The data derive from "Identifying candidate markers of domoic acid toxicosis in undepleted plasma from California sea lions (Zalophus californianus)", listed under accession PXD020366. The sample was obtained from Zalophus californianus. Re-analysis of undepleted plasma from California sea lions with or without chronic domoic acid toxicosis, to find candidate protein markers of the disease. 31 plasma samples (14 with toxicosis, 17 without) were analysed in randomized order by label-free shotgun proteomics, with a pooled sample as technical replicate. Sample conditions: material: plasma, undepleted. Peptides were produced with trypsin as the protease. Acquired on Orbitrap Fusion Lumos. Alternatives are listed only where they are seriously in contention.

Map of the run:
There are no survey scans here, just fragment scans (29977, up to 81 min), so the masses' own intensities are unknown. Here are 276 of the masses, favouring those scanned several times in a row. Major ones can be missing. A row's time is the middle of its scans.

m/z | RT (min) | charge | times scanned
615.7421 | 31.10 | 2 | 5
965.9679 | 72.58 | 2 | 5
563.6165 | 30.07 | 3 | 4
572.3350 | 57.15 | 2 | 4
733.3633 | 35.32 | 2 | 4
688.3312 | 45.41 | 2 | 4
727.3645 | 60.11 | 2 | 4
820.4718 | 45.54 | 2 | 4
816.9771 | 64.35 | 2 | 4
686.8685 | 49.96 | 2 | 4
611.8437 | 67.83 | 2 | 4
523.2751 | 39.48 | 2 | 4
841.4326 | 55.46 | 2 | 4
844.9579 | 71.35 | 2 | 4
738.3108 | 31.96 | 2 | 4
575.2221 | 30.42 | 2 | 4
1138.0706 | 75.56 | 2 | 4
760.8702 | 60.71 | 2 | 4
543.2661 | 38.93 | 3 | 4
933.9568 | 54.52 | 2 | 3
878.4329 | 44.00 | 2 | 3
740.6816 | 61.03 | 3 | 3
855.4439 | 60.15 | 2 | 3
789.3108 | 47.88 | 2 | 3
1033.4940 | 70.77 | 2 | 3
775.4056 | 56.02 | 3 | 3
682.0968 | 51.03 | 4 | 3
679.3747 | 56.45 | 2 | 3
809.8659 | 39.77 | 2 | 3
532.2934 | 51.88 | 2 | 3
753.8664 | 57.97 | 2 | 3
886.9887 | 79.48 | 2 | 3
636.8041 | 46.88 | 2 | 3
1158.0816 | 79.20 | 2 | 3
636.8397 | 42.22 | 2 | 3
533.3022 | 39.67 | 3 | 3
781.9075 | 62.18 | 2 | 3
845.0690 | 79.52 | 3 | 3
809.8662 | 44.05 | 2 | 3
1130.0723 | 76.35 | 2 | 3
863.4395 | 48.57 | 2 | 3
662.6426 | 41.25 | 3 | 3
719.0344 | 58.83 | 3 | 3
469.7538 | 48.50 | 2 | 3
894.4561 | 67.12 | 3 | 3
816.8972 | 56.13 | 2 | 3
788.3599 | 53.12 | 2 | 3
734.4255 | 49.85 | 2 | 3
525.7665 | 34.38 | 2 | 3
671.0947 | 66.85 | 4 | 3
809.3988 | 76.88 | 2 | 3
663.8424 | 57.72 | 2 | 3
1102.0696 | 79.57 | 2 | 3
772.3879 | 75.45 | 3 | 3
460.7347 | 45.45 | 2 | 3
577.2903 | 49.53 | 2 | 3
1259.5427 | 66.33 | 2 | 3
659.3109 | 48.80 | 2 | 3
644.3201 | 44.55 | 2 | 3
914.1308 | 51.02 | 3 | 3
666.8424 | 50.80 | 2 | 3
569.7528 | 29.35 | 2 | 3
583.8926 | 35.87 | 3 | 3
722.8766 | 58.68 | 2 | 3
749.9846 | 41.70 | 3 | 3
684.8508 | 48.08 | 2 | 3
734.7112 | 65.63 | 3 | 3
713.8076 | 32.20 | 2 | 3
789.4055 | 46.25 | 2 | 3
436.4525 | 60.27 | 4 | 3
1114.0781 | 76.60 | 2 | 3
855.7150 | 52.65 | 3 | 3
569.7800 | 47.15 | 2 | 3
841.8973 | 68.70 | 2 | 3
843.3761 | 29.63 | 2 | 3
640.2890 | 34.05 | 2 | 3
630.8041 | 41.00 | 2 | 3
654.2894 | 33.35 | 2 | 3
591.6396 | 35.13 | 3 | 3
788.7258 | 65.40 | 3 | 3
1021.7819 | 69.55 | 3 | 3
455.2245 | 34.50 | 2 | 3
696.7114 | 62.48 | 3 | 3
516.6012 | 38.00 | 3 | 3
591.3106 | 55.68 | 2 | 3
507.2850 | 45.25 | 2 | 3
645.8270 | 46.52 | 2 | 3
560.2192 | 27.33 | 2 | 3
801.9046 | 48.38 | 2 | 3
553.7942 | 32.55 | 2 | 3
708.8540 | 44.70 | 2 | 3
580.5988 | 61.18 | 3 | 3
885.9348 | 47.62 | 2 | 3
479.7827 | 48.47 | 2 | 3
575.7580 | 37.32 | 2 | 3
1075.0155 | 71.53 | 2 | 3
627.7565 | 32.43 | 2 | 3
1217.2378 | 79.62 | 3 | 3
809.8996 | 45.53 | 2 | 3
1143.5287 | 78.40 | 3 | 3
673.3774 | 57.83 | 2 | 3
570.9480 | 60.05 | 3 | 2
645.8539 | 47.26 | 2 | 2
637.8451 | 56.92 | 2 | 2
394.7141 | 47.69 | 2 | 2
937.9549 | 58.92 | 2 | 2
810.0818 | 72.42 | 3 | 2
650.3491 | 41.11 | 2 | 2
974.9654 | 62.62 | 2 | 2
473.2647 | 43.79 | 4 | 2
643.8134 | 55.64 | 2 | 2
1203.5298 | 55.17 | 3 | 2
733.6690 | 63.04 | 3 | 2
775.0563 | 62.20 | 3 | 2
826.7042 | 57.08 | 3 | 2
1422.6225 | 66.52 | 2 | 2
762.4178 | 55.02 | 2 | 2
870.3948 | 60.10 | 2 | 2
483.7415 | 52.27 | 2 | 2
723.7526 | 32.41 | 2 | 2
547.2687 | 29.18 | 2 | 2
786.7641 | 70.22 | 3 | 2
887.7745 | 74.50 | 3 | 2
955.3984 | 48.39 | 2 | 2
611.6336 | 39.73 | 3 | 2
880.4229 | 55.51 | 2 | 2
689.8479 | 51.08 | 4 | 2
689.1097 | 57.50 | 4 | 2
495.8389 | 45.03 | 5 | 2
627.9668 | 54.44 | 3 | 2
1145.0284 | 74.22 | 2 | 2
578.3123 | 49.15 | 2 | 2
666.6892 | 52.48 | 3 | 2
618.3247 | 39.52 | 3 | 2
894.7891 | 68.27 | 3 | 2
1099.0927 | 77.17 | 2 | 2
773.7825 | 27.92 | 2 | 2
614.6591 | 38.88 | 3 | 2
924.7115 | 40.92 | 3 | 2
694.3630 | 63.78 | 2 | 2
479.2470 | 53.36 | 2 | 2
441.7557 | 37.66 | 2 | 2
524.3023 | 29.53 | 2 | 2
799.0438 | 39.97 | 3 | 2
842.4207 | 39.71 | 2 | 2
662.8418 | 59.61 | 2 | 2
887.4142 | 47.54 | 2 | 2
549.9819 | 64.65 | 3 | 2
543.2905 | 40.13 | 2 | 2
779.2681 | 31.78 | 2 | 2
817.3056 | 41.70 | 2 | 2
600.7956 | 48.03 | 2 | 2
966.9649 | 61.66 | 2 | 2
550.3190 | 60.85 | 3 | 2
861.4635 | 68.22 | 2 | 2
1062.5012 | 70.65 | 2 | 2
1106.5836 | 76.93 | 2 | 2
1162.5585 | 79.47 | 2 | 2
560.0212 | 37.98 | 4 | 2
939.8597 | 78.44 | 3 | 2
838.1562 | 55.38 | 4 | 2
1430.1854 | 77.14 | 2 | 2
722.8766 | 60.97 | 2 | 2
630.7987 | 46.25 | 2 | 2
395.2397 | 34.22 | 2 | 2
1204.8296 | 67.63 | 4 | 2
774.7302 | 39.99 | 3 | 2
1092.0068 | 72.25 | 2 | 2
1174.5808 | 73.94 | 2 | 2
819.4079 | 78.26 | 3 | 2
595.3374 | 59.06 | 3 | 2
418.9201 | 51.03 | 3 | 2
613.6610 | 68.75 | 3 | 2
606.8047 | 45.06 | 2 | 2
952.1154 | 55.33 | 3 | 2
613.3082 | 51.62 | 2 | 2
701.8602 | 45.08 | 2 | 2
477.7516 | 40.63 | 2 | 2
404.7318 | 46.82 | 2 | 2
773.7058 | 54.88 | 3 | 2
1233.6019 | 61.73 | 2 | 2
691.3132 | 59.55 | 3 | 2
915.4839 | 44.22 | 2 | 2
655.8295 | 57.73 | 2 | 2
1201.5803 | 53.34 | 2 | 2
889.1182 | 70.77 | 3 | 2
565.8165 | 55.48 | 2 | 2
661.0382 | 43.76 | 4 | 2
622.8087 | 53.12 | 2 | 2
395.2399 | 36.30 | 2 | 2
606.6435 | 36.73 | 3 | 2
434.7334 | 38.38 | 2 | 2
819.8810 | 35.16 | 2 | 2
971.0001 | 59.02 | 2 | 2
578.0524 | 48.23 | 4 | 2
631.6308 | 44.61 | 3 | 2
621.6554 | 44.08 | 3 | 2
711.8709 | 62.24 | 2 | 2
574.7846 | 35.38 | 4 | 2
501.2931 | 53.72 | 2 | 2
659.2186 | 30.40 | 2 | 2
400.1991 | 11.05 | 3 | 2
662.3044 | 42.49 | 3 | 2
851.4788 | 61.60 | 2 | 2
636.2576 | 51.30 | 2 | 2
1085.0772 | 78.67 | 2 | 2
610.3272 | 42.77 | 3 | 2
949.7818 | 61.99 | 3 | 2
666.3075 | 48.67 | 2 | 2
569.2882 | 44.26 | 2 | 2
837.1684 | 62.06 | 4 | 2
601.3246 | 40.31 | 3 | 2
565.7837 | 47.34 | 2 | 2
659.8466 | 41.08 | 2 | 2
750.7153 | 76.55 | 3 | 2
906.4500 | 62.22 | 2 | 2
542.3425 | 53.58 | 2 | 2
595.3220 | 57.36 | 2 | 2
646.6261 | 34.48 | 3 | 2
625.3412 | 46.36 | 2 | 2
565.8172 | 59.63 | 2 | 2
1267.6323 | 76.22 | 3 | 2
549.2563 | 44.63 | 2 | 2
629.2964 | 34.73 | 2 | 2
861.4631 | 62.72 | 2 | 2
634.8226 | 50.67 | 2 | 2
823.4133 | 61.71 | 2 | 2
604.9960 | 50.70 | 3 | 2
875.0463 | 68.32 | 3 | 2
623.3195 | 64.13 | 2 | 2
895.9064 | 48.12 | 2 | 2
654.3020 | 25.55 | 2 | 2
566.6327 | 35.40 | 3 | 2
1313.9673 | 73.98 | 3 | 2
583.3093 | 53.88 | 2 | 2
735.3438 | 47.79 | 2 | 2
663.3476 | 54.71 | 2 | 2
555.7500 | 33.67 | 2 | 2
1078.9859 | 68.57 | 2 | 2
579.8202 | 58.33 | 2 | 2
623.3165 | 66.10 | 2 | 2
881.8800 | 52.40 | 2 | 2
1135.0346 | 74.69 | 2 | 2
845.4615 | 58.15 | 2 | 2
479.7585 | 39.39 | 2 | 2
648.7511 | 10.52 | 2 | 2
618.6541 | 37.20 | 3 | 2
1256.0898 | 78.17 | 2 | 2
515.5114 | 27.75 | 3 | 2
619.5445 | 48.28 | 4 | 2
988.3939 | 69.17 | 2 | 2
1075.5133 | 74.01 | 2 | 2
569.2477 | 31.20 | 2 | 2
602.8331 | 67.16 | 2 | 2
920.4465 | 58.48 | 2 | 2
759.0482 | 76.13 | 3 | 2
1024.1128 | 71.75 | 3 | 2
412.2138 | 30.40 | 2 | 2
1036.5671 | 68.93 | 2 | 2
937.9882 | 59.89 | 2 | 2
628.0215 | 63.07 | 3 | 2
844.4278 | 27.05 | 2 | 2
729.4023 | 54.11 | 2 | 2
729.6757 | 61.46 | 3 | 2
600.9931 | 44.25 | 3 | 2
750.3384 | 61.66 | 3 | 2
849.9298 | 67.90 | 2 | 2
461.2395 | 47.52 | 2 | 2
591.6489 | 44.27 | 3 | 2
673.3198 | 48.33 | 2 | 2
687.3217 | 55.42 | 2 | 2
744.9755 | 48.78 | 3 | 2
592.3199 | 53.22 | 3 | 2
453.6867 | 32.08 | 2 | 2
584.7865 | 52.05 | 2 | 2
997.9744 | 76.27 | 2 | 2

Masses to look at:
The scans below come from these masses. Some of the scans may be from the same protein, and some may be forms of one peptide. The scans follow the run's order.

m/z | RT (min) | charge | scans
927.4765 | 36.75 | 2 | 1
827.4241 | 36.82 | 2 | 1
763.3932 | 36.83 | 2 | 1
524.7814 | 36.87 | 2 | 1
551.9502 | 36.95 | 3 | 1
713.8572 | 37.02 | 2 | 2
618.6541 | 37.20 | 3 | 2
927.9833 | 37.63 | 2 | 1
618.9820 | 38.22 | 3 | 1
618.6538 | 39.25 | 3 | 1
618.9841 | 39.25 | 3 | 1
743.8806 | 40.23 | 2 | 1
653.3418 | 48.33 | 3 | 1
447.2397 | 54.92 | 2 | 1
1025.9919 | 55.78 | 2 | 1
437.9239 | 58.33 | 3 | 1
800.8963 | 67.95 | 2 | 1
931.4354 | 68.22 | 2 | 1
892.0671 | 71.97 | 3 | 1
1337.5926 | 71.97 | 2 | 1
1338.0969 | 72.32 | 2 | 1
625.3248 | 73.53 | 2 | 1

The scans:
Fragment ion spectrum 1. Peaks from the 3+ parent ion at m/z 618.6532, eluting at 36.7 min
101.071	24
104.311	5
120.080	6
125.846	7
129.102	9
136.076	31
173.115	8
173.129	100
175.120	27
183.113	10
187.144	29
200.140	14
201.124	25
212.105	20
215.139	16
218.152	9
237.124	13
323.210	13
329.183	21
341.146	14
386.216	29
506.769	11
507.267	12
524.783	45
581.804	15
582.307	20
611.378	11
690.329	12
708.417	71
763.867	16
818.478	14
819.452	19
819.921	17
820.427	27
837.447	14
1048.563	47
Call: SIQVTYNPNEPPKPNR [firm, 99%]
Peak labels:
* 175.120 = y1
* 386.216 = y3
* 708.417 = y6
* 1048.563 = y9
* 524.783 = y9++
* 581.804 = y10++
* 201.124 = b2
* 329.183 = b3
* 819.452 = y7-H2O
* 820.427 = y7-NH3
* 183.113 = b2-H2O
* 173.129 = a2
* 212.105 = NP internal
* 323.210 = PPK internal
* 341.146 = PNE internal
* 101.071 = immonium Q
* 136.076 = immonium Y
* 582.307 = y10++ M+1

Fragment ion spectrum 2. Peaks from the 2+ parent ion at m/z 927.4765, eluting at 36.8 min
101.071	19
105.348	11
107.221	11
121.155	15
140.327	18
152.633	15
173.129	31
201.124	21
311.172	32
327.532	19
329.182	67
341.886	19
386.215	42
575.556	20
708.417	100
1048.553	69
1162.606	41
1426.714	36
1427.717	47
The same neutral mass as scan 1, at another charge and at about the same time. Shared peaks include scan 1's b2, b3, y3, y6 and y9.
Call: SIQVTYNPNEPPKPNR [good, 90%]
Peak labels:
* 386.215 = y3
* 708.417 = y6
* 1048.553 = y9
* 1162.606 = y10
* 1426.714 = y12
* 201.124 = b2
* 329.182 = b3
* 311.172 = b3-H2O
* 173.129 = a2
* 101.071 = immonium Q
* 1427.717 = y12 M+1

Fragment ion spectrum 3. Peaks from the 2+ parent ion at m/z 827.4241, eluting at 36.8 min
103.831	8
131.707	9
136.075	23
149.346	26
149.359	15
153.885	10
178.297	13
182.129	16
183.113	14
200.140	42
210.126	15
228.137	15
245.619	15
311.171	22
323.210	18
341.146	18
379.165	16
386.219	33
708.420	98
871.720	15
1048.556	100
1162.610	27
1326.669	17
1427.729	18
Relative to scan 1, this peptide measures about 200.10 Da lighter. The peaks in common include that scan's y3, y6 and y9.
Call: QVTYNPNEPPKPNR [good, 90%]
Peak labels:
* 386.219 = y3
* 708.420 = y6
* 1048.556 = y9
* 1162.610 = y10
* 228.137 = b2
* 210.126 = b2-H2O
* 311.171 = b3-H2O
* 200.140 = a2
* 323.210 = PPK internal
* 379.165 = TYN internal
* 136.075 = immonium Y

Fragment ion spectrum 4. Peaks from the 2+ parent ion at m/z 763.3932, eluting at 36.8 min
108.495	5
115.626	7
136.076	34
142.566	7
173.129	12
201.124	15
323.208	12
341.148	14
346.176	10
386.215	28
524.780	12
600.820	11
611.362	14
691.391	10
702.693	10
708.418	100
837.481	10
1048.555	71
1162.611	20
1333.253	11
Against scan 3, this peptide measures about 128.06 Da lighter. The peaks in common include scan 3's y3, y6, y9 and y10.
Call: VTYNPNEPPKPNR [firm, 99%]
Peak labels:
* 386.215 = y3
* 611.362 = y5
* 708.418 = y6
* 1048.555 = y9
* 524.780 = y9++
* 1162.611 = y10
* 201.124 = b2
* 691.391 = y6-NH3
* 346.176 = b3-H2O
* 173.129 = a2
* 323.208 = PPK internal
* 341.148 = PNE internal
* 136.076 = immonium Y

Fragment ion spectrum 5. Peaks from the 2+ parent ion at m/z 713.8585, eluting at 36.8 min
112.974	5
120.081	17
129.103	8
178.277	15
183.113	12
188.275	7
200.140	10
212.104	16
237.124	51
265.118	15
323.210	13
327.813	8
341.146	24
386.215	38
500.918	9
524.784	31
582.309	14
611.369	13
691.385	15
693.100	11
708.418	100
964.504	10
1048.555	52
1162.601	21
Compared with scan 4, this peptide measures about 99.07 Da lighter. Recurring here: that scan's y3, y5, y6, y9, y9++ and y10.
Call: TYNPNEPPKPNR [good, 90%]
Peak labels:
* 386.215 = y3
* 611.369 = y5
* 708.418 = y6
* 1048.555 = y9
* 524.784 = y9++
* 1162.601 = y10
* 265.118 = b2
* 691.385 = y6-NH3
* 237.124 = a2
* 212.104 = NP internal
* 323.210 = PPK internal
* 341.146 = PNE internal

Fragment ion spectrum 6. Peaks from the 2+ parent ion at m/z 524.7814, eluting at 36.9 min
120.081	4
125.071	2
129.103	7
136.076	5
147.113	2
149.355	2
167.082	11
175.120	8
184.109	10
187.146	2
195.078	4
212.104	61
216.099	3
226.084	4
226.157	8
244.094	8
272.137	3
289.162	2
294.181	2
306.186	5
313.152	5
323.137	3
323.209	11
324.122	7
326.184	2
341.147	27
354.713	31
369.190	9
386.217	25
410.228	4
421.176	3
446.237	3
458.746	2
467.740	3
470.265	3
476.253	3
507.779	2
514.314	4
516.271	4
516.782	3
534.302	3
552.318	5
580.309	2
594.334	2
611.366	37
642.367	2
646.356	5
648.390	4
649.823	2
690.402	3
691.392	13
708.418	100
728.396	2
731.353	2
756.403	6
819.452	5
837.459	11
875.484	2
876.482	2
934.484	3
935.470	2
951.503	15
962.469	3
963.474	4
Relative to scan 5, the neutral mass is about 378.15 Da lighter. The peaks in common include that scan's y3, y5 and y6.
Call: PNEPPKPNR [firm, 99%]
Peak labels:
* 175.120 = y1
* 289.162 = y2
* 386.217 = y3
* 514.314 = y4
* 611.366 = y5
* 306.186 = y5++
* 708.418 = y6
* 354.713 = y6++
* 837.459 = y7
* 951.503 = y8
* 476.253 = y8++
* 212.104 = b2
* 341.147 = b3
* 272.137 = y2-NH3
* 369.190 = y3-NH3
* 594.334 = y5-NH3
* 691.392 = y6-NH3
* 819.452 = y7-H2O
* 410.228 = y7-H2O++
* 934.484 = y8-NH3
* 467.740 = y8-NH3++
* 195.078 = b2-NH3
* 323.137 = b3-H2O
* 324.122 = b3-NH3
* 421.176 = b4-NH3
* 184.109 = a2
* 313.152 = a3
* 516.271 = parent-NH3++
* 216.099 = NE-CO internal
* 226.084 = NE-H2O internal
* 226.157 = PK internal
* 244.094 = NE internal
* 323.209 = PPK internal
* 534.302 = PPKPN internal

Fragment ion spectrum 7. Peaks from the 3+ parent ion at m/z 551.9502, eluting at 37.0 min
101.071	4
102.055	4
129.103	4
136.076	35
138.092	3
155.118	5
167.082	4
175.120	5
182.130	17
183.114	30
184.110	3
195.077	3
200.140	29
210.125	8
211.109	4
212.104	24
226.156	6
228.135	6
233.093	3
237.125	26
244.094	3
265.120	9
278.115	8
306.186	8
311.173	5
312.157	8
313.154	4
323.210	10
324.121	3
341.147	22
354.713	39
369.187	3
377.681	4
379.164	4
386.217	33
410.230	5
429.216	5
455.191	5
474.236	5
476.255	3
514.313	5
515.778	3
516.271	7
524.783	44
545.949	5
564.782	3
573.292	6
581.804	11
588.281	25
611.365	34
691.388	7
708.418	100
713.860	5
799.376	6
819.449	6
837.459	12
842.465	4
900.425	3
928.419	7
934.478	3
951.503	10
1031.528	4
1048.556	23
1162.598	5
The same neutral mass as scan 3, in a different charge state and at about the same time. The peaks in common include that scan's b2, y3, y6, y9 and y10.
Call: QVTYNPNEPPKPNR [firm, 99%]
Peak labels:
* 175.120 = y1
* 386.217 = y3
* 514.313 = y4
* 611.365 = y5
* 306.186 = y5++
* 708.418 = y6
* 354.713 = y6++
* 837.459 = y7
* 951.503 = y8
* 476.255 = y8++
* 1048.556 = y9
* 524.783 = y9++
* 1162.598 = y10
* 581.804 = y10++
* 713.860 = y12++
* 228.135 = b2
* 369.187 = y3-NH3
* 691.388 = y6-NH3
* 819.449 = y7-H2O
* 410.230 = y7-H2O++
* 934.478 = y8-NH3
* 1031.528 = y9-NH3
* 515.778 = y9-H2O++
* 516.271 = y9-NH3++
* 573.292 = y10-NH3++
* 210.125 = b2-H2O
* 211.109 = b2-NH3
* 311.173 = b3-H2O
* 312.157 = b3-NH3
* 474.236 = b4-H2O
* 588.281 = b5-H2O
* 799.376 = b7-H2O
* 928.419 = b8-H2O
* 101.071 = a1
* 200.140 = a2
* 545.949 = parent-H2O+++
* 184.110 = NP-CO internal
* 212.104 = NP internal
* 226.156 = PK internal
* 237.125 = TY-CO internal
* 244.094 = NE internal
* 265.120 = TY internal
* 278.115 = YN internal
* 323.210 = PPK internal
* 341.147 = PNE internal
* 379.164 = TYN internal
* 455.191 = NPNE internal
* 102.055 = immonium E
* 136.076 = immonium Y

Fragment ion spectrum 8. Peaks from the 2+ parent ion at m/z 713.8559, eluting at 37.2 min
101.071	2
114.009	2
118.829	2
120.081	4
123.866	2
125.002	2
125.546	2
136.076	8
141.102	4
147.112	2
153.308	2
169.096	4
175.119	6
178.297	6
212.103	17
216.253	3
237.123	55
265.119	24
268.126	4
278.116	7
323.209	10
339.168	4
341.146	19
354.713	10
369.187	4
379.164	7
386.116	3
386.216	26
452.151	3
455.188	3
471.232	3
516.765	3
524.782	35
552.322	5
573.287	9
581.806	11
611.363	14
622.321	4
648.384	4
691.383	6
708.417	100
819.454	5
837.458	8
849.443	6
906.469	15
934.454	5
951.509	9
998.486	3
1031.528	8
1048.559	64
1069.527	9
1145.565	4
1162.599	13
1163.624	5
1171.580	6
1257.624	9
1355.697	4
The same precursor as scan 5 and at about the same time. Recurring here: that scan's b2, y3, y5, y6, y9, y9++ and y10.
Call: TYNPNEPPKPNR [firm, 99%]
Peak labels:
* 175.119 = y1
* 386.216 = y3
* 611.363 = y5
* 708.417 = y6
* 354.713 = y6++
* 837.458 = y7
* 951.509 = y8
* 1048.559 = y9
* 524.782 = y9++
* 1162.599 = y10
* 581.806 = y10++
* 265.119 = b2
* 379.164 = b3
* 369.187 = y3-NH3
* 691.383 = y6-NH3
* 819.454 = y7-H2O
* 1031.528 = y9-NH3
* 1145.565 = y10-NH3
* 573.287 = y10-NH3++
* 237.123 = a2
* 212.103 = NP internal
* 278.116 = YN internal
* 323.209 = PPK internal
* 341.146 = PNE internal
* 455.188 = NPNE internal
* 136.076 = immonium Y

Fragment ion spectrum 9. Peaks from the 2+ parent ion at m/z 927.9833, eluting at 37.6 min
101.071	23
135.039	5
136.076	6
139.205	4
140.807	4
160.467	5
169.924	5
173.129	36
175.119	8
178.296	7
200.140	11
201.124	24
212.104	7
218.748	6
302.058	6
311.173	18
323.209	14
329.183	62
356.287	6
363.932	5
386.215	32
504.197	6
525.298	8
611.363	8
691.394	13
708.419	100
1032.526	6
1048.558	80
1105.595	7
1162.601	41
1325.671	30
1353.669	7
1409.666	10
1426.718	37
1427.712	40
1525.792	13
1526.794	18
Call: SIQVTYNPNEPPKPNR selected as M+1 [firm, 99%]
Peak labels:
* 175.119 = y1
* 386.215 = y3
* 611.363 = y5
* 708.419 = y6
* 1048.558 = y9
* 1162.601 = y10
* 1325.671 = y11
* 1426.718 = y12
* 1525.792 = y13
* 201.124 = b2
* 329.183 = b3
* 691.394 = y6-NH3
* 311.173 = b3-H2O
* 173.129 = a2
* 212.104 = NP internal
* 323.209 = PPK internal
* 101.071 = immonium Q
* 136.076 = immonium Y
* 1427.712 = y12 M+1
* 1526.794 = y13 M+1

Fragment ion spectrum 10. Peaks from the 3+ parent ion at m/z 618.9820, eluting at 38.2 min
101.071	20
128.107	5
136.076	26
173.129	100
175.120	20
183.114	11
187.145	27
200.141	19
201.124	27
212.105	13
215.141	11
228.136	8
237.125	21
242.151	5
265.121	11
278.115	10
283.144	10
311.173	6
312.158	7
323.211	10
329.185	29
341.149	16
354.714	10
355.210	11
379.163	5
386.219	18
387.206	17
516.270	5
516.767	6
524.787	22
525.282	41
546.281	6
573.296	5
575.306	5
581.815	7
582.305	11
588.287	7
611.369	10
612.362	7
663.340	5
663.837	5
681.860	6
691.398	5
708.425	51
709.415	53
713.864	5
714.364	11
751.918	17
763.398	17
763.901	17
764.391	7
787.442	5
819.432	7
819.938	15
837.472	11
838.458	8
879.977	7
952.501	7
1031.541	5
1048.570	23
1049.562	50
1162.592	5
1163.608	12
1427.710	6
Against scan 2, the neutral mass is about 0.99 Da heavier. Shared peaks include scan 2's b2, b3, y3 and y6. Shifted by that mass: that scan's y9 to 1049.562, y10 to 1163.608, y12 to 1427.710.
Call: SIQVTYNPN[Deamidated]EPPKPNR [fair, 65%]; or SIQVTYN[Deamidated]PNEPPKPNR [speculative, 25%]
Peak labels (first sequence):
* 175.120 = y1
* 386.219 = y3
* 611.369 = y5
* 708.425 = y6
* 354.714 = y6++
* 837.472 = y7
* 952.501 = y8
* 1049.562 = y9
* 525.282 = y9++
* 1163.608 = y10
* 582.305 = y10++
* 663.837 = y11++
* 1427.710 = y12
* 714.364 = y12++
* 763.901 = y13++
* 201.124 = b2
* 329.185 = b3
* 691.398 = y6-NH3
* 1031.541 = y9-H2O
* 516.270 = y9-H2O++
* 516.767 = y9-NH3++
* 573.296 = y10-H2O++
* 183.114 = b2-H2O
* 311.173 = b3-H2O
* 312.158 = b3-NH3
* 173.129 = a2
* 200.141 = QV-CO internal
* 212.105 = NP internal
* 228.136 = QV internal
* 237.125 = TY-CO internal
* 265.121 = TY internal
* 278.115 = YN internal
* 323.211 = PPK internal
* 101.071 = immonium Q
* 136.076 = immonium Y

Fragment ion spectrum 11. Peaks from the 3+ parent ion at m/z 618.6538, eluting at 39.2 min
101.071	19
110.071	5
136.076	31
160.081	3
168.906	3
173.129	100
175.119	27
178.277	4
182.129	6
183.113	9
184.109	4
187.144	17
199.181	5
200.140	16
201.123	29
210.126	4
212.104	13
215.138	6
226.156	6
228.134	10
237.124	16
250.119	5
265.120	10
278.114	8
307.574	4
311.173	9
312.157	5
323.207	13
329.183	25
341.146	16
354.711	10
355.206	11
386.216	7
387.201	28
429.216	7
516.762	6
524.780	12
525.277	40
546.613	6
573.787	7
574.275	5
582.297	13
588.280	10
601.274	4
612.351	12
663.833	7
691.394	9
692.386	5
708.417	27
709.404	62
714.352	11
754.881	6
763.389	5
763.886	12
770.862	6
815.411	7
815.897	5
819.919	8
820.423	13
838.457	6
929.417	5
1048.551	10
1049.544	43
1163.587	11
The same neutral mass as scan 2, at another charge, but 2 min later. The peaks in common include scan 2's b2, b3, y3, y6 and y9.
Call: SIQVTYNPNEPPKPNR [good, 90%]
Peak labels:
* 175.119 = y1
* 386.216 = y3
* 708.417 = y6
* 354.711 = y6++
* 1048.551 = y9
* 524.780 = y9++
* 763.389 = y13++
* 201.123 = b2
* 329.183 = b3
* 691.394 = y6-NH3
* 820.423 = y7-NH3
* 754.881 = y13-NH3++
* 183.113 = b2-H2O
* 311.173 = b3-H2O
* 312.157 = b3-NH3
* 173.129 = a2
* 323.207 = PPK internal
* 341.146 = PNE internal
* 101.071 = immonium Q
* 136.076 = immonium Y

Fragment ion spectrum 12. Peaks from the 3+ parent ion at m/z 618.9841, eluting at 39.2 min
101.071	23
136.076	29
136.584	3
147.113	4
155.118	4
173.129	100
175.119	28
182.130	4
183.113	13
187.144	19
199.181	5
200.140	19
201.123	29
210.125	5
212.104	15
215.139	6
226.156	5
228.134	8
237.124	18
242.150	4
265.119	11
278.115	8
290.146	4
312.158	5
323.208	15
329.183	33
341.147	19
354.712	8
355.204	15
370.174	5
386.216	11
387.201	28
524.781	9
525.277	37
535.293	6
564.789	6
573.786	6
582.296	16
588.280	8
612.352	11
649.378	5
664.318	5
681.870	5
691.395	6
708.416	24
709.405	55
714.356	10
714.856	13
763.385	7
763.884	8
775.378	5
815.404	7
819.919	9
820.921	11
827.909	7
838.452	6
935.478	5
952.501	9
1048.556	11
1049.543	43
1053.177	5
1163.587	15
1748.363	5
Relative to scan 11, this peptide measures about 0.99 Da heavier. The peaks in common include that scan's b2, b3 and y1. Shifted by that mass, divided by the ion's charge: scan 11's y3 to 387.201, y6 to 709.405, y6++ to 355.204, y9 to 1049.543, y9++ to 525.277.
Call: SIQVTYNPNEPPKPN[Deamidated]R [firm, 98%]
Peak labels:
* 175.119 = y1
* 290.146 = y2
* 387.201 = y3
* 612.352 = y5
* 709.405 = y6
* 355.204 = y6++
* 838.452 = y7
* 952.501 = y8
* 1049.543 = y9
* 525.277 = y9++
* 1163.587 = y10
* 582.296 = y10++
* 714.356 = y12++
* 763.884 = y13++
* 827.909 = y14++
* 201.123 = b2
* 329.183 = b3
* 370.174 = y3-NH3
* 935.478 = y8-NH3
* 573.786 = y10-NH3++
* 183.113 = b2-H2O
* 312.158 = b3-NH3
* 173.129 = a2
* 200.140 = QV-CO internal
* 212.104 = NP internal
* 226.156 = PK internal
* 228.134 = QV internal
* 237.124 = TY-CO internal
* 242.150 = IQ internal
* 265.119 = TY internal
* 278.115 = YN internal
* 323.208 = PPK internal
* 341.147 = PNE internal
* 535.293 = PPKPN[Deamidated] internal
* 101.071 = immonium Q
* 136.076 = immonium Y
* 714.856 = y12++ M+1

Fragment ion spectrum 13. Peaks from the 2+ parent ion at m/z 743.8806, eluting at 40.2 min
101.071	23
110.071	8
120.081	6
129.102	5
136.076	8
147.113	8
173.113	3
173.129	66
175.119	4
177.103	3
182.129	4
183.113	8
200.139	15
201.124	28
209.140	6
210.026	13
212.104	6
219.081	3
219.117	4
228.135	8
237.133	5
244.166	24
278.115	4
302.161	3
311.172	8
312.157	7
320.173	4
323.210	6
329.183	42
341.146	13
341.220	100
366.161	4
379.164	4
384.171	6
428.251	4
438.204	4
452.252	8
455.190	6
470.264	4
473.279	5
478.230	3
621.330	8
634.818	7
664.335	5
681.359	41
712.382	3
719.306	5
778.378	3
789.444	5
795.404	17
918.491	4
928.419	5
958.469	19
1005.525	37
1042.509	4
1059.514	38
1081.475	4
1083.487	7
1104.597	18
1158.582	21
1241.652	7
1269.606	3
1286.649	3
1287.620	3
Against scan 1, this peptide measures about 367.19 Da lighter. Shared peaks include that scan's b2 and b3. Shifted by that mass: scan 1's y6 to 341.220 (y3 here), y9 to 681.359 (y6 here).
Call: SIQVTYNPNEPPK [firm, 99%]
Peak labels:
* 147.113 = y1
* 244.166 = y2
* 341.220 = y3
* 470.264 = y4
* 681.359 = y6
* 795.404 = y7
* 958.469 = y8
* 1059.514 = y9
* 1158.582 = y10
* 1286.649 = y11
* 201.124 = b2
* 329.183 = b3
* 428.251 = b4
* 129.102 = y1-H2O
* 323.210 = y3-H2O
* 452.252 = y4-H2O
* 664.335 = y6-NH3
* 778.378 = y7-NH3
* 1269.606 = y11-NH3
* 634.818 = y11-H2O++
* 183.113 = b2-H2O
* 311.172 = b3-H2O
* 312.157 = b3-NH3
* 173.129 = a2
* 200.139 = QV-CO internal
* 212.104 = NP internal
* 228.135 = QV internal
* 278.115 = YN internal
* 341.146 = PNE internal
* 379.164 = TYN internal
* 455.190 = NPNE internal
* 478.230 = VTYN internal
* 101.071 = immonium Q
* 136.076 = immonium Y

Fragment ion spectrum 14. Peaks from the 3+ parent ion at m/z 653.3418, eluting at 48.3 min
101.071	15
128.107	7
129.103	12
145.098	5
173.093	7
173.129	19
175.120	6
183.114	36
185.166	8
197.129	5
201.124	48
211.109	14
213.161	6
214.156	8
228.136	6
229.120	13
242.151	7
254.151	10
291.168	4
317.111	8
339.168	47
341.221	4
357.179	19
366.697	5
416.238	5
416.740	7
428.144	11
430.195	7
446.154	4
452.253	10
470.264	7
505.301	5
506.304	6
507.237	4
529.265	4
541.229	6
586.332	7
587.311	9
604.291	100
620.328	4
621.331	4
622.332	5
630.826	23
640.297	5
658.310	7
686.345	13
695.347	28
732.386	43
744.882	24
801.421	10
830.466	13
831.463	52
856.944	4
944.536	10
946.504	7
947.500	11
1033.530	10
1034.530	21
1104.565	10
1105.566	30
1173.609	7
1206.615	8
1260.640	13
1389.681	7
Call: no peptide assigned

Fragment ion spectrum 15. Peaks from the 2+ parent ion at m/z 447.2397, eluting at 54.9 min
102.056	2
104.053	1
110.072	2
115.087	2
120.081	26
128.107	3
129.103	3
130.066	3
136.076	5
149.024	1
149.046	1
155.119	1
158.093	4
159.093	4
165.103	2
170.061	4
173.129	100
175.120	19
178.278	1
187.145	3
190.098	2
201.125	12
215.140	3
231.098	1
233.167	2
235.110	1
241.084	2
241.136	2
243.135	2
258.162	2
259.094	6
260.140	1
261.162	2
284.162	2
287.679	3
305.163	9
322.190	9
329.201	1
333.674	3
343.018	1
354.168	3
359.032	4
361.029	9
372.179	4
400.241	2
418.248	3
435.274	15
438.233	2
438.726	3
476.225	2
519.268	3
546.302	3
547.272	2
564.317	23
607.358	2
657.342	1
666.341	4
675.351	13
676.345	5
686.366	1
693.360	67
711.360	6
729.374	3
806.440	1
Call: SLEELFR [firm, 99%]
Peak labels:
* 175.120 = y1
* 322.190 = y2
* 435.274 = y3
* 564.317 = y4
* 693.360 = y5
* 806.440 = y6
* 201.125 = b2
* 158.093 = y1-NH3
* 305.163 = y2-NH3
* 418.248 = y3-NH3
* 546.302 = y4-H2O
* 675.351 = y5-H2O
* 173.129 = a2
* 438.233 = parent-H2O++
* 438.726 = parent-NH3++
* 215.140 = LE-CO internal
* 231.098 = EE-CO internal
* 233.167 = LF-CO internal
* 241.084 = EE-H2O internal
* 243.135 = LE internal
* 259.094 = EE internal
* 261.162 = LF internal
* 354.168 = LEE-H2O internal
* 372.179 = LEE internal
* 102.056 = immonium E
* 120.081 = immonium F

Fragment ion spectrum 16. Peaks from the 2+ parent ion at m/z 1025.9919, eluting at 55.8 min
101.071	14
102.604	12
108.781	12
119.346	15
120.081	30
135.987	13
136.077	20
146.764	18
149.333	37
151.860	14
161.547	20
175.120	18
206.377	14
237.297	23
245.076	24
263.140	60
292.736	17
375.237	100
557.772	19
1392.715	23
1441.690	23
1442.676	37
Call: no reliable match

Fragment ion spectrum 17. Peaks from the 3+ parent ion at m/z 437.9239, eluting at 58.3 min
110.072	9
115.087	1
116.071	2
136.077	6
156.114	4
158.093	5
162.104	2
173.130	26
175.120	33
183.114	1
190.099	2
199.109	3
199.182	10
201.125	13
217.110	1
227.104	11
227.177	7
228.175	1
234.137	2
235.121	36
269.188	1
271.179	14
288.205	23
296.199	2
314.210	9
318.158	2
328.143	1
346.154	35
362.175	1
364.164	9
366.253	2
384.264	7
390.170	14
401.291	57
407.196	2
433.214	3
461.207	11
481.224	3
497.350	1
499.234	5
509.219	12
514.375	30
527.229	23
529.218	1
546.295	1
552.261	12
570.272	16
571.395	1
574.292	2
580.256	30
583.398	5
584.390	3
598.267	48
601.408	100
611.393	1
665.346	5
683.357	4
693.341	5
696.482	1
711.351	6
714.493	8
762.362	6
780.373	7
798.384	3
Call: AC[Carbamidomethyl]PELARLLLR [good, 90%]
Peak labels:
* 175.120 = y1
* 288.205 = y2
* 401.291 = y3
* 514.375 = y4
* 158.093 = y1-NH3
* 271.179 = y2-NH3
* 384.264 = y3-NH3
* 497.350 = y4-NH3

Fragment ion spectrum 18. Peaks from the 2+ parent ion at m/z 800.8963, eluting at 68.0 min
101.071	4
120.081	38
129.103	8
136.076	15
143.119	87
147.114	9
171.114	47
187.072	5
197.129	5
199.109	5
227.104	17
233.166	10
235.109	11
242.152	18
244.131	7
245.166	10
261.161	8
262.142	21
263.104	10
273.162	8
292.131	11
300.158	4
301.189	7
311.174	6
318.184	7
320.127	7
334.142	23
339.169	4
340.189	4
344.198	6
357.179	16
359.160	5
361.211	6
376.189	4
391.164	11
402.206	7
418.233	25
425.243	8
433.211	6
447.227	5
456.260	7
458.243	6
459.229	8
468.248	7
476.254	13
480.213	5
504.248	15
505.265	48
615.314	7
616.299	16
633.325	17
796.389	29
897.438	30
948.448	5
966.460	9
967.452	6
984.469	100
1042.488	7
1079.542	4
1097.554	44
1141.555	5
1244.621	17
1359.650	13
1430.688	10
Call: GIADFLSTYQSGVDK [firm, 99%]
Peak labels:
* 147.114 = y1
* 262.142 = y2
* 361.211 = y3
* 418.233 = y4
* 505.265 = y5
* 633.325 = y6
* 796.389 = y7
* 897.438 = y8
* 984.469 = y9
* 1097.554 = y10
* 1244.621 = y11
* 1359.650 = y12
* 1430.688 = y13
* 171.114 = b2
* 242.152 = b3
* 357.179 = b4
* 504.248 = b5
* 129.103 = y1-H2O
* 244.131 = y2-H2O
* 615.314 = y6-H2O
* 616.299 = y6-NH3
* 966.460 = y9-H2O
* 967.452 = y9-NH3
* 1079.542 = y10-H2O
* 339.169 = b4-H2O
* 143.119 = a2
* 476.254 = a5
* 187.072 = AD internal
* 233.166 = FL-CO internal
* 235.109 = DF-CO internal
* 261.161 = FL internal
* 263.104 = DF internal
* 292.131 = YQ internal
* 300.158 = IAD internal
* 334.142 = ADF internal
* 359.160 = SGVD internal
* 376.189 = DFL internal
* 447.227 = IADF internal
* 480.213 = STYQ internal
* 101.071 = immonium Q
* 120.081 = immonium F
* 136.076 = immonium Y

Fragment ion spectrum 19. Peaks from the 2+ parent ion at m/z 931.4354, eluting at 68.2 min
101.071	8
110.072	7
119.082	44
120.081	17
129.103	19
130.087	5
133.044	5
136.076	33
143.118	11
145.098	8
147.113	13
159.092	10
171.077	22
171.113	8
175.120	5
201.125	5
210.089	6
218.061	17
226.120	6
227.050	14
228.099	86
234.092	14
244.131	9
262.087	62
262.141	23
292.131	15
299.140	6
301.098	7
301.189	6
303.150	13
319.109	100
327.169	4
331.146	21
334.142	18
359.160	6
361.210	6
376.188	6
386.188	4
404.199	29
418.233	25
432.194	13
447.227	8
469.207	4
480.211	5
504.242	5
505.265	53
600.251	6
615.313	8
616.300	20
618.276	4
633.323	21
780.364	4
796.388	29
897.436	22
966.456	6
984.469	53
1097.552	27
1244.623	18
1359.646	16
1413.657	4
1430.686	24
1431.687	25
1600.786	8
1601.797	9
Relative to scan 18, the neutral mass is about 261.08 Da heavier. Shared peaks include scan 18's y6, y7, y8, y9, y10, y11, y12 and y13. Shifted by that mass: scan 18's b2 to 432.194 (b4 here).
Call: TC[Carbamidomethyl]GIADFLSTYQSGVDK [firm, 99%]
Peak labels:
* 147.113 = y1
* 262.141 = y2
* 361.210 = y3
* 418.233 = y4
* 505.265 = y5
* 633.323 = y6
* 796.388 = y7
* 897.436 = y8
* 984.469 = y9
* 1097.552 = y10
* 1244.623 = y11
* 1359.646 = y12
* 1430.686 = y13
* 1600.786 = y15
* 262.087 = b2
* 319.109 = b3
* 432.194 = b4
* 129.103 = y1-H2O
* 130.087 = y1-NH3
* 244.131 = y2-H2O
* 615.313 = y6-H2O
* 616.300 = y6-NH3
* 966.456 = y9-H2O
* 1413.657 = y13-NH3
* 301.098 = b3-H2O
* 600.251 = b6-H2O
* 234.092 = a2
* 404.199 = a4
* 143.118 = GI-CO internal
* 171.113 = GI internal
* 201.125 = LS internal
* 218.061 = C[Carbamidomethyl]G internal
* 292.131 = YQ internal
* 331.146 = C[Carbamidomethyl]GI internal
* 334.142 = ADF internal
* 359.160 = SGVD internal
* 376.188 = DFL internal
* 447.227 = IADF internal
* 480.211 = STYQ internal
* 101.071 = immonium Q
* 120.081 = immonium F
* 133.044 = immonium C(cam)
* 136.076 = immonium Y
* 1431.687 = y13 M+1
* 1601.797 = y15 M+1

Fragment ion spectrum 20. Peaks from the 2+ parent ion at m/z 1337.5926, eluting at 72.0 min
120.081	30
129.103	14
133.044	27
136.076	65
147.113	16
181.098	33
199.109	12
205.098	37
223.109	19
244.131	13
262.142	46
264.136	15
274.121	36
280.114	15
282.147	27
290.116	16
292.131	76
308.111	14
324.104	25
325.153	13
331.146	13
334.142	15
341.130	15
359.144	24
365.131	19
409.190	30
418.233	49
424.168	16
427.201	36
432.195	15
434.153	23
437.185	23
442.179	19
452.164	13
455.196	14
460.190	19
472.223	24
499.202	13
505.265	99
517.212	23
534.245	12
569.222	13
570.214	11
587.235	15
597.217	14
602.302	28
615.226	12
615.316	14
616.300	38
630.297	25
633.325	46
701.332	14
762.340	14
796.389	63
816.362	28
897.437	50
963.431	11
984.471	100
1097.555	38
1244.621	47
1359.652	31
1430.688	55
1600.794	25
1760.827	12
Compared with scan 19, this peptide measures about 812.31 Da heavier. Shared peaks include that scan's y7, y8, y9, y10, y11, y12, y13 and y15.
Call: FGSYC[Carbamidomethyl]PTTC[Carbamidomethyl]GIADFLSTYQSGVDK [firm, 99%]
Peak labels:
* 147.113 = y1
* 262.142 = y2
* 418.233 = y4
* 505.265 = y5
* 633.325 = y6
* 796.389 = y7
* 897.437 = y8
* 984.471 = y9
* 1097.555 = y10
* 1244.621 = y11
* 1359.652 = y12
* 1430.688 = y13
* 1600.794 = y15
* 1760.827 = y16
* 205.098 = b2
* 292.131 = b3
* 455.196 = b4
* 615.226 = b5
* 129.103 = y1-H2O
* 244.131 = y2-H2O
* 615.316 = y6-H2O
* 616.300 = y6-NH3
* 274.121 = b3-H2O
* 437.185 = b4-H2O
* 597.217 = b5-H2O
* 264.136 = a3
* 427.201 = a4
* 587.235 = a5
* 181.098 = PT-H2O internal
* 199.109 = PT internal
* 324.104 = YC[Carbamidomethyl] internal
* 331.146 = C[Carbamidomethyl]GI internal
* 334.142 = ADF internal
* 341.130 = C[Carbamidomethyl]PT-H2O internal
* 359.144 = C[Carbamidomethyl]PT internal
* 432.195 = TC[Carbamidomethyl]GI internal
* 460.190 = C[Carbamidomethyl]PTT internal
* 517.212 = PTTC[Carbamidomethyl]G internal
* 630.297 = PTTC[Carbamidomethyl]GI internal
* 120.081 = immonium F
* 133.044 = immonium C(cam)
* 136.076 = immonium Y

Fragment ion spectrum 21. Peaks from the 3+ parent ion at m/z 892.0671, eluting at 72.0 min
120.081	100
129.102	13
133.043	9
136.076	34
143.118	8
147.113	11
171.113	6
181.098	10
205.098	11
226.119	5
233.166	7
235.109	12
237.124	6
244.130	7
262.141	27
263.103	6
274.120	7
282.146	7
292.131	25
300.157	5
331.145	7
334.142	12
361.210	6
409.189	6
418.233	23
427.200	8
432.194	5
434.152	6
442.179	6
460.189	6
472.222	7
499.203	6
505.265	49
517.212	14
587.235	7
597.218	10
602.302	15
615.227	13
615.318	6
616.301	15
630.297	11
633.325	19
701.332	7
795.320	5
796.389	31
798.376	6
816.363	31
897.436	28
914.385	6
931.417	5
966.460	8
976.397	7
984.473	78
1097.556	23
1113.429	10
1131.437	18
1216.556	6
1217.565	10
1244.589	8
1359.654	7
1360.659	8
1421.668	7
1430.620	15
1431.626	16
The same neutral mass as scan 20, in a different charge state and at about the same time. Recurring here: that scan's y4, y5, y6, y7, y8, y9, y10 and y12.
Call: FGSYC[Carbamidomethyl]PTTC[Carbamidomethyl]GIADFLSTYQSGVDK [firm, 99%]
Peak labels:
* 147.113 = y1
* 262.141 = y2
* 361.210 = y3
* 418.233 = y4
* 505.265 = y5
* 633.325 = y6
* 796.389 = y7
* 897.436 = y8
* 984.473 = y9
* 1097.556 = y10
* 1359.654 = y12
* 205.098 = b2
* 292.131 = b3
* 615.227 = b5
* 914.385 = b8
* 1131.437 = b10
* 129.102 = y1-H2O
* 244.130 = y2-H2O
* 615.318 = y6-H2O
* 616.301 = y6-NH3
* 966.460 = y9-H2O
* 274.120 = b3-H2O
* 597.218 = b5-H2O
* 795.320 = b7-H2O
* 1113.429 = b10-H2O
* 587.235 = a5
* 143.118 = GI-CO internal
* 171.113 = GI internal
* 235.109 = DF-CO internal
* 263.103 = DF internal
* 282.146 = PTT-H2O internal
* 300.157 = PTT internal
* 331.145 = C[Carbamidomethyl]GI internal
* 334.142 = ADF internal
* 432.194 = TC[Carbamidomethyl]GI internal
* 460.189 = C[Carbamidomethyl]PTT internal
* 517.212 = PTTC[Carbamidomethyl]G internal
* 630.297 = PTTC[Carbamidomethyl]GI internal
* 120.081 = immonium F
* 133.043 = immonium C(cam)
* 136.076 = immonium Y
* 1360.659 = y12 M+1

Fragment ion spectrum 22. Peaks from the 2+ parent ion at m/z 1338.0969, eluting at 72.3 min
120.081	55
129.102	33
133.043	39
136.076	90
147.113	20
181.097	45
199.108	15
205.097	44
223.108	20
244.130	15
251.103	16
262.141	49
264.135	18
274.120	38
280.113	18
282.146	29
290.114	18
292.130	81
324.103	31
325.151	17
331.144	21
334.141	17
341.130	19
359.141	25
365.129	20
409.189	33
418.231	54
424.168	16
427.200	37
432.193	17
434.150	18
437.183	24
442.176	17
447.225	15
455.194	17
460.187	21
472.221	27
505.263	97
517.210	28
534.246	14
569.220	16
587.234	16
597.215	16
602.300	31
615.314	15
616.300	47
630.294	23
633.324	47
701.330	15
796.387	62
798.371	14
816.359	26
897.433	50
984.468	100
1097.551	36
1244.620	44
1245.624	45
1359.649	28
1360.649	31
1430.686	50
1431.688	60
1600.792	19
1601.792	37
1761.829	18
Call: FGSYC[Carbamidomethyl]PTTC[Carbamidomethyl]GIADFLSTYQSGVDK selected as M+1 [firm, 99%]
Peak labels:
* 147.113 = y1
* 262.141 = y2
* 418.231 = y4
* 505.263 = y5
* 633.324 = y6
* 796.387 = y7
* 897.433 = y8
* 984.468 = y9
* 1097.551 = y10
* 1244.620 = y11
* 1359.649 = y12
* 1430.686 = y13
* 1600.792 = y15
* 205.097 = b2
* 292.130 = b3
* 455.194 = b4
* 129.102 = y1-H2O
* 244.130 = y2-H2O
* 615.314 = y6-H2O
* 616.300 = y6-NH3
* 274.120 = b3-H2O
* 437.183 = b4-H2O
* 597.215 = b5-H2O
* 264.135 = a3
* 427.200 = a4
* 181.097 = PT-H2O internal
* 199.108 = PT internal
* 223.108 = SY-CO internal
* 251.103 = SY internal
* 324.103 = YC[Carbamidomethyl] internal
* 331.144 = C[Carbamidomethyl]GI internal
* 334.141 = ADF internal
* 341.130 = C[Carbamidomethyl]PT-H2O internal
* 359.141 = C[Carbamidomethyl]PT internal
* 432.193 = TC[Carbamidomethyl]GI internal
* 447.225 = IADF internal
* 460.187 = C[Carbamidomethyl]PTT internal
* 517.210 = PTTC[Carbamidomethyl]G internal
* 630.294 = PTTC[Carbamidomethyl]GI internal
* 120.081 = immonium F
* 133.043 = immonium C(cam)
* 136.076 = immonium Y
* 1245.624 = y11 M+1
* 1360.649 = y12 M+1
* 1431.688 = y13 M+1
* 1601.792 = y15 M+1

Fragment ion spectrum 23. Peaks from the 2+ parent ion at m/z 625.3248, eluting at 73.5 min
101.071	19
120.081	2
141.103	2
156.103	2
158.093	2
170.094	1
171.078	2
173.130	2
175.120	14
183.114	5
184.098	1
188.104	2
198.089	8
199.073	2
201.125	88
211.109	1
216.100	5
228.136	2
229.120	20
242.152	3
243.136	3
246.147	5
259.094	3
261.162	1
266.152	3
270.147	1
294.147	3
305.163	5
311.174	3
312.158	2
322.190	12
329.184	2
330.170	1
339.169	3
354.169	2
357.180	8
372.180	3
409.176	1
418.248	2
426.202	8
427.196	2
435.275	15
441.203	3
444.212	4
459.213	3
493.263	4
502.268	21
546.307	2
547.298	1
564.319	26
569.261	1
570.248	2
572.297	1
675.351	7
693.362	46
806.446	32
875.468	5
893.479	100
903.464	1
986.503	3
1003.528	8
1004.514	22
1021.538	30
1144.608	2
Relative to scan 15, this peptide measures about 356.17 Da heavier. Recurring here: scan 15's y1, y2, y3, y4, y5 and y6.
Call: DLQSLEELFR [firm, 99%]
Peak labels:
* 175.120 = y1
* 322.190 = y2
* 435.275 = y3
* 564.319 = y4
* 693.362 = y5
* 806.446 = y6
* 893.479 = y7
* 1021.538 = y8
* 229.120 = b2
* 357.180 = b3
* 444.212 = b4
* 158.093 = y1-NH3
* 305.163 = y2-NH3
* 418.248 = y3-NH3
* 546.307 = y4-H2O
* 675.351 = y5-H2O
* 875.468 = y7-H2O
* 1003.528 = y8-H2O
* 1004.514 = y8-NH3
* 502.268 = y8-H2O++
* 211.109 = b2-H2O
* 339.169 = b3-H2O
* 426.202 = b4-H2O
* 201.125 = a2
* 329.184 = a3
* 188.104 = QS-CO internal
* 198.089 = QS-H2O internal
* 216.100 = QS internal
* 242.152 = LQ internal
* 243.136 = LE internal
* 259.094 = EE internal
* 261.162 = LF internal
* 312.158 = SLE-H2O internal
* 330.170 = SLE internal
* 354.169 = LEE-H2O internal
* 372.180 = LEE internal
* 459.213 = SLEE internal
* 101.071 = immonium Q
* 120.081 = immonium F

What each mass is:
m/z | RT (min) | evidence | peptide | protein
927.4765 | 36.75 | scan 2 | SIQVTYNPNEPPKPNR | FGG
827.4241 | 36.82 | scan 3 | QVTYNPNEPPKPNR | FGG
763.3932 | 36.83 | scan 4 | VTYNPNEPPKPNR | FGG
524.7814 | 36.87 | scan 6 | PNEPPKPNR | FGG
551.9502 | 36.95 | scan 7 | QVTYNPNEPPKPNR | FGG
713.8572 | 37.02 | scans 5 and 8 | TYNPNEPPKPNR | FGG
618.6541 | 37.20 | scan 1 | SIQVTYNPNEPPKPNR | FGG
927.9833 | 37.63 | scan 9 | SIQVTYNPNEPPKPNR selected as M+1 | FGG
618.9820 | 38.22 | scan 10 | SIQVTYNPN[Deamidated]EPPKPNR (site uncertain) | FGG
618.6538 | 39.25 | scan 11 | SIQVTYNPNEPPKPNR | FGG
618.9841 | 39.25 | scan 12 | SIQVTYNPNEPPKPN[Deamidated]R | FGG
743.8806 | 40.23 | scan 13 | SIQVTYNPNEPPK | FGG
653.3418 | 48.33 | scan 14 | unassigned | -
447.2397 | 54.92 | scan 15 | SLEELFR | FGG
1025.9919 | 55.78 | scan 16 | unassigned | -
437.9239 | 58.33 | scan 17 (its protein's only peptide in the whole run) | AC[Carbamidomethyl]PELARLLLR | ASB18 (rests on one peptide)
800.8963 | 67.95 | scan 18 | GIADFLSTYQSGVDK | FGG
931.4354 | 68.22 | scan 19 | TC[Carbamidomethyl]GIADFLSTYQSGVDK | FGG
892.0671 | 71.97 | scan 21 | FGSYC[Carbamidomethyl]PTTC[Carbamidomethyl]GIADFLSTYQSGVDK | FGG
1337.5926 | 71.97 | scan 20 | FGSYC[Carbamidomethyl]PTTC[Carbamidomethyl]GIADFLSTYQSGVDK | FGG
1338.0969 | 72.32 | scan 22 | FGSYC[Carbamidomethyl]PTTC[Carbamidomethyl]GIADFLSTYQSGVDK selected as M+1 | FGG
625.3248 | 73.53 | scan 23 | DLQSLEELFR | FGG

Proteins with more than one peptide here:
- Scans 1, 2, 3, 4, 5, 6, 7, 8, 9, 10, 11, 12, 13, 15, 18, 19, 20, 21, 22 and 23: 11 peptides of Fibrinogen gamma chain (FGG, A0A6J2DFB1). These scans cover residues 41-74 and 89-104 of its 445 residues.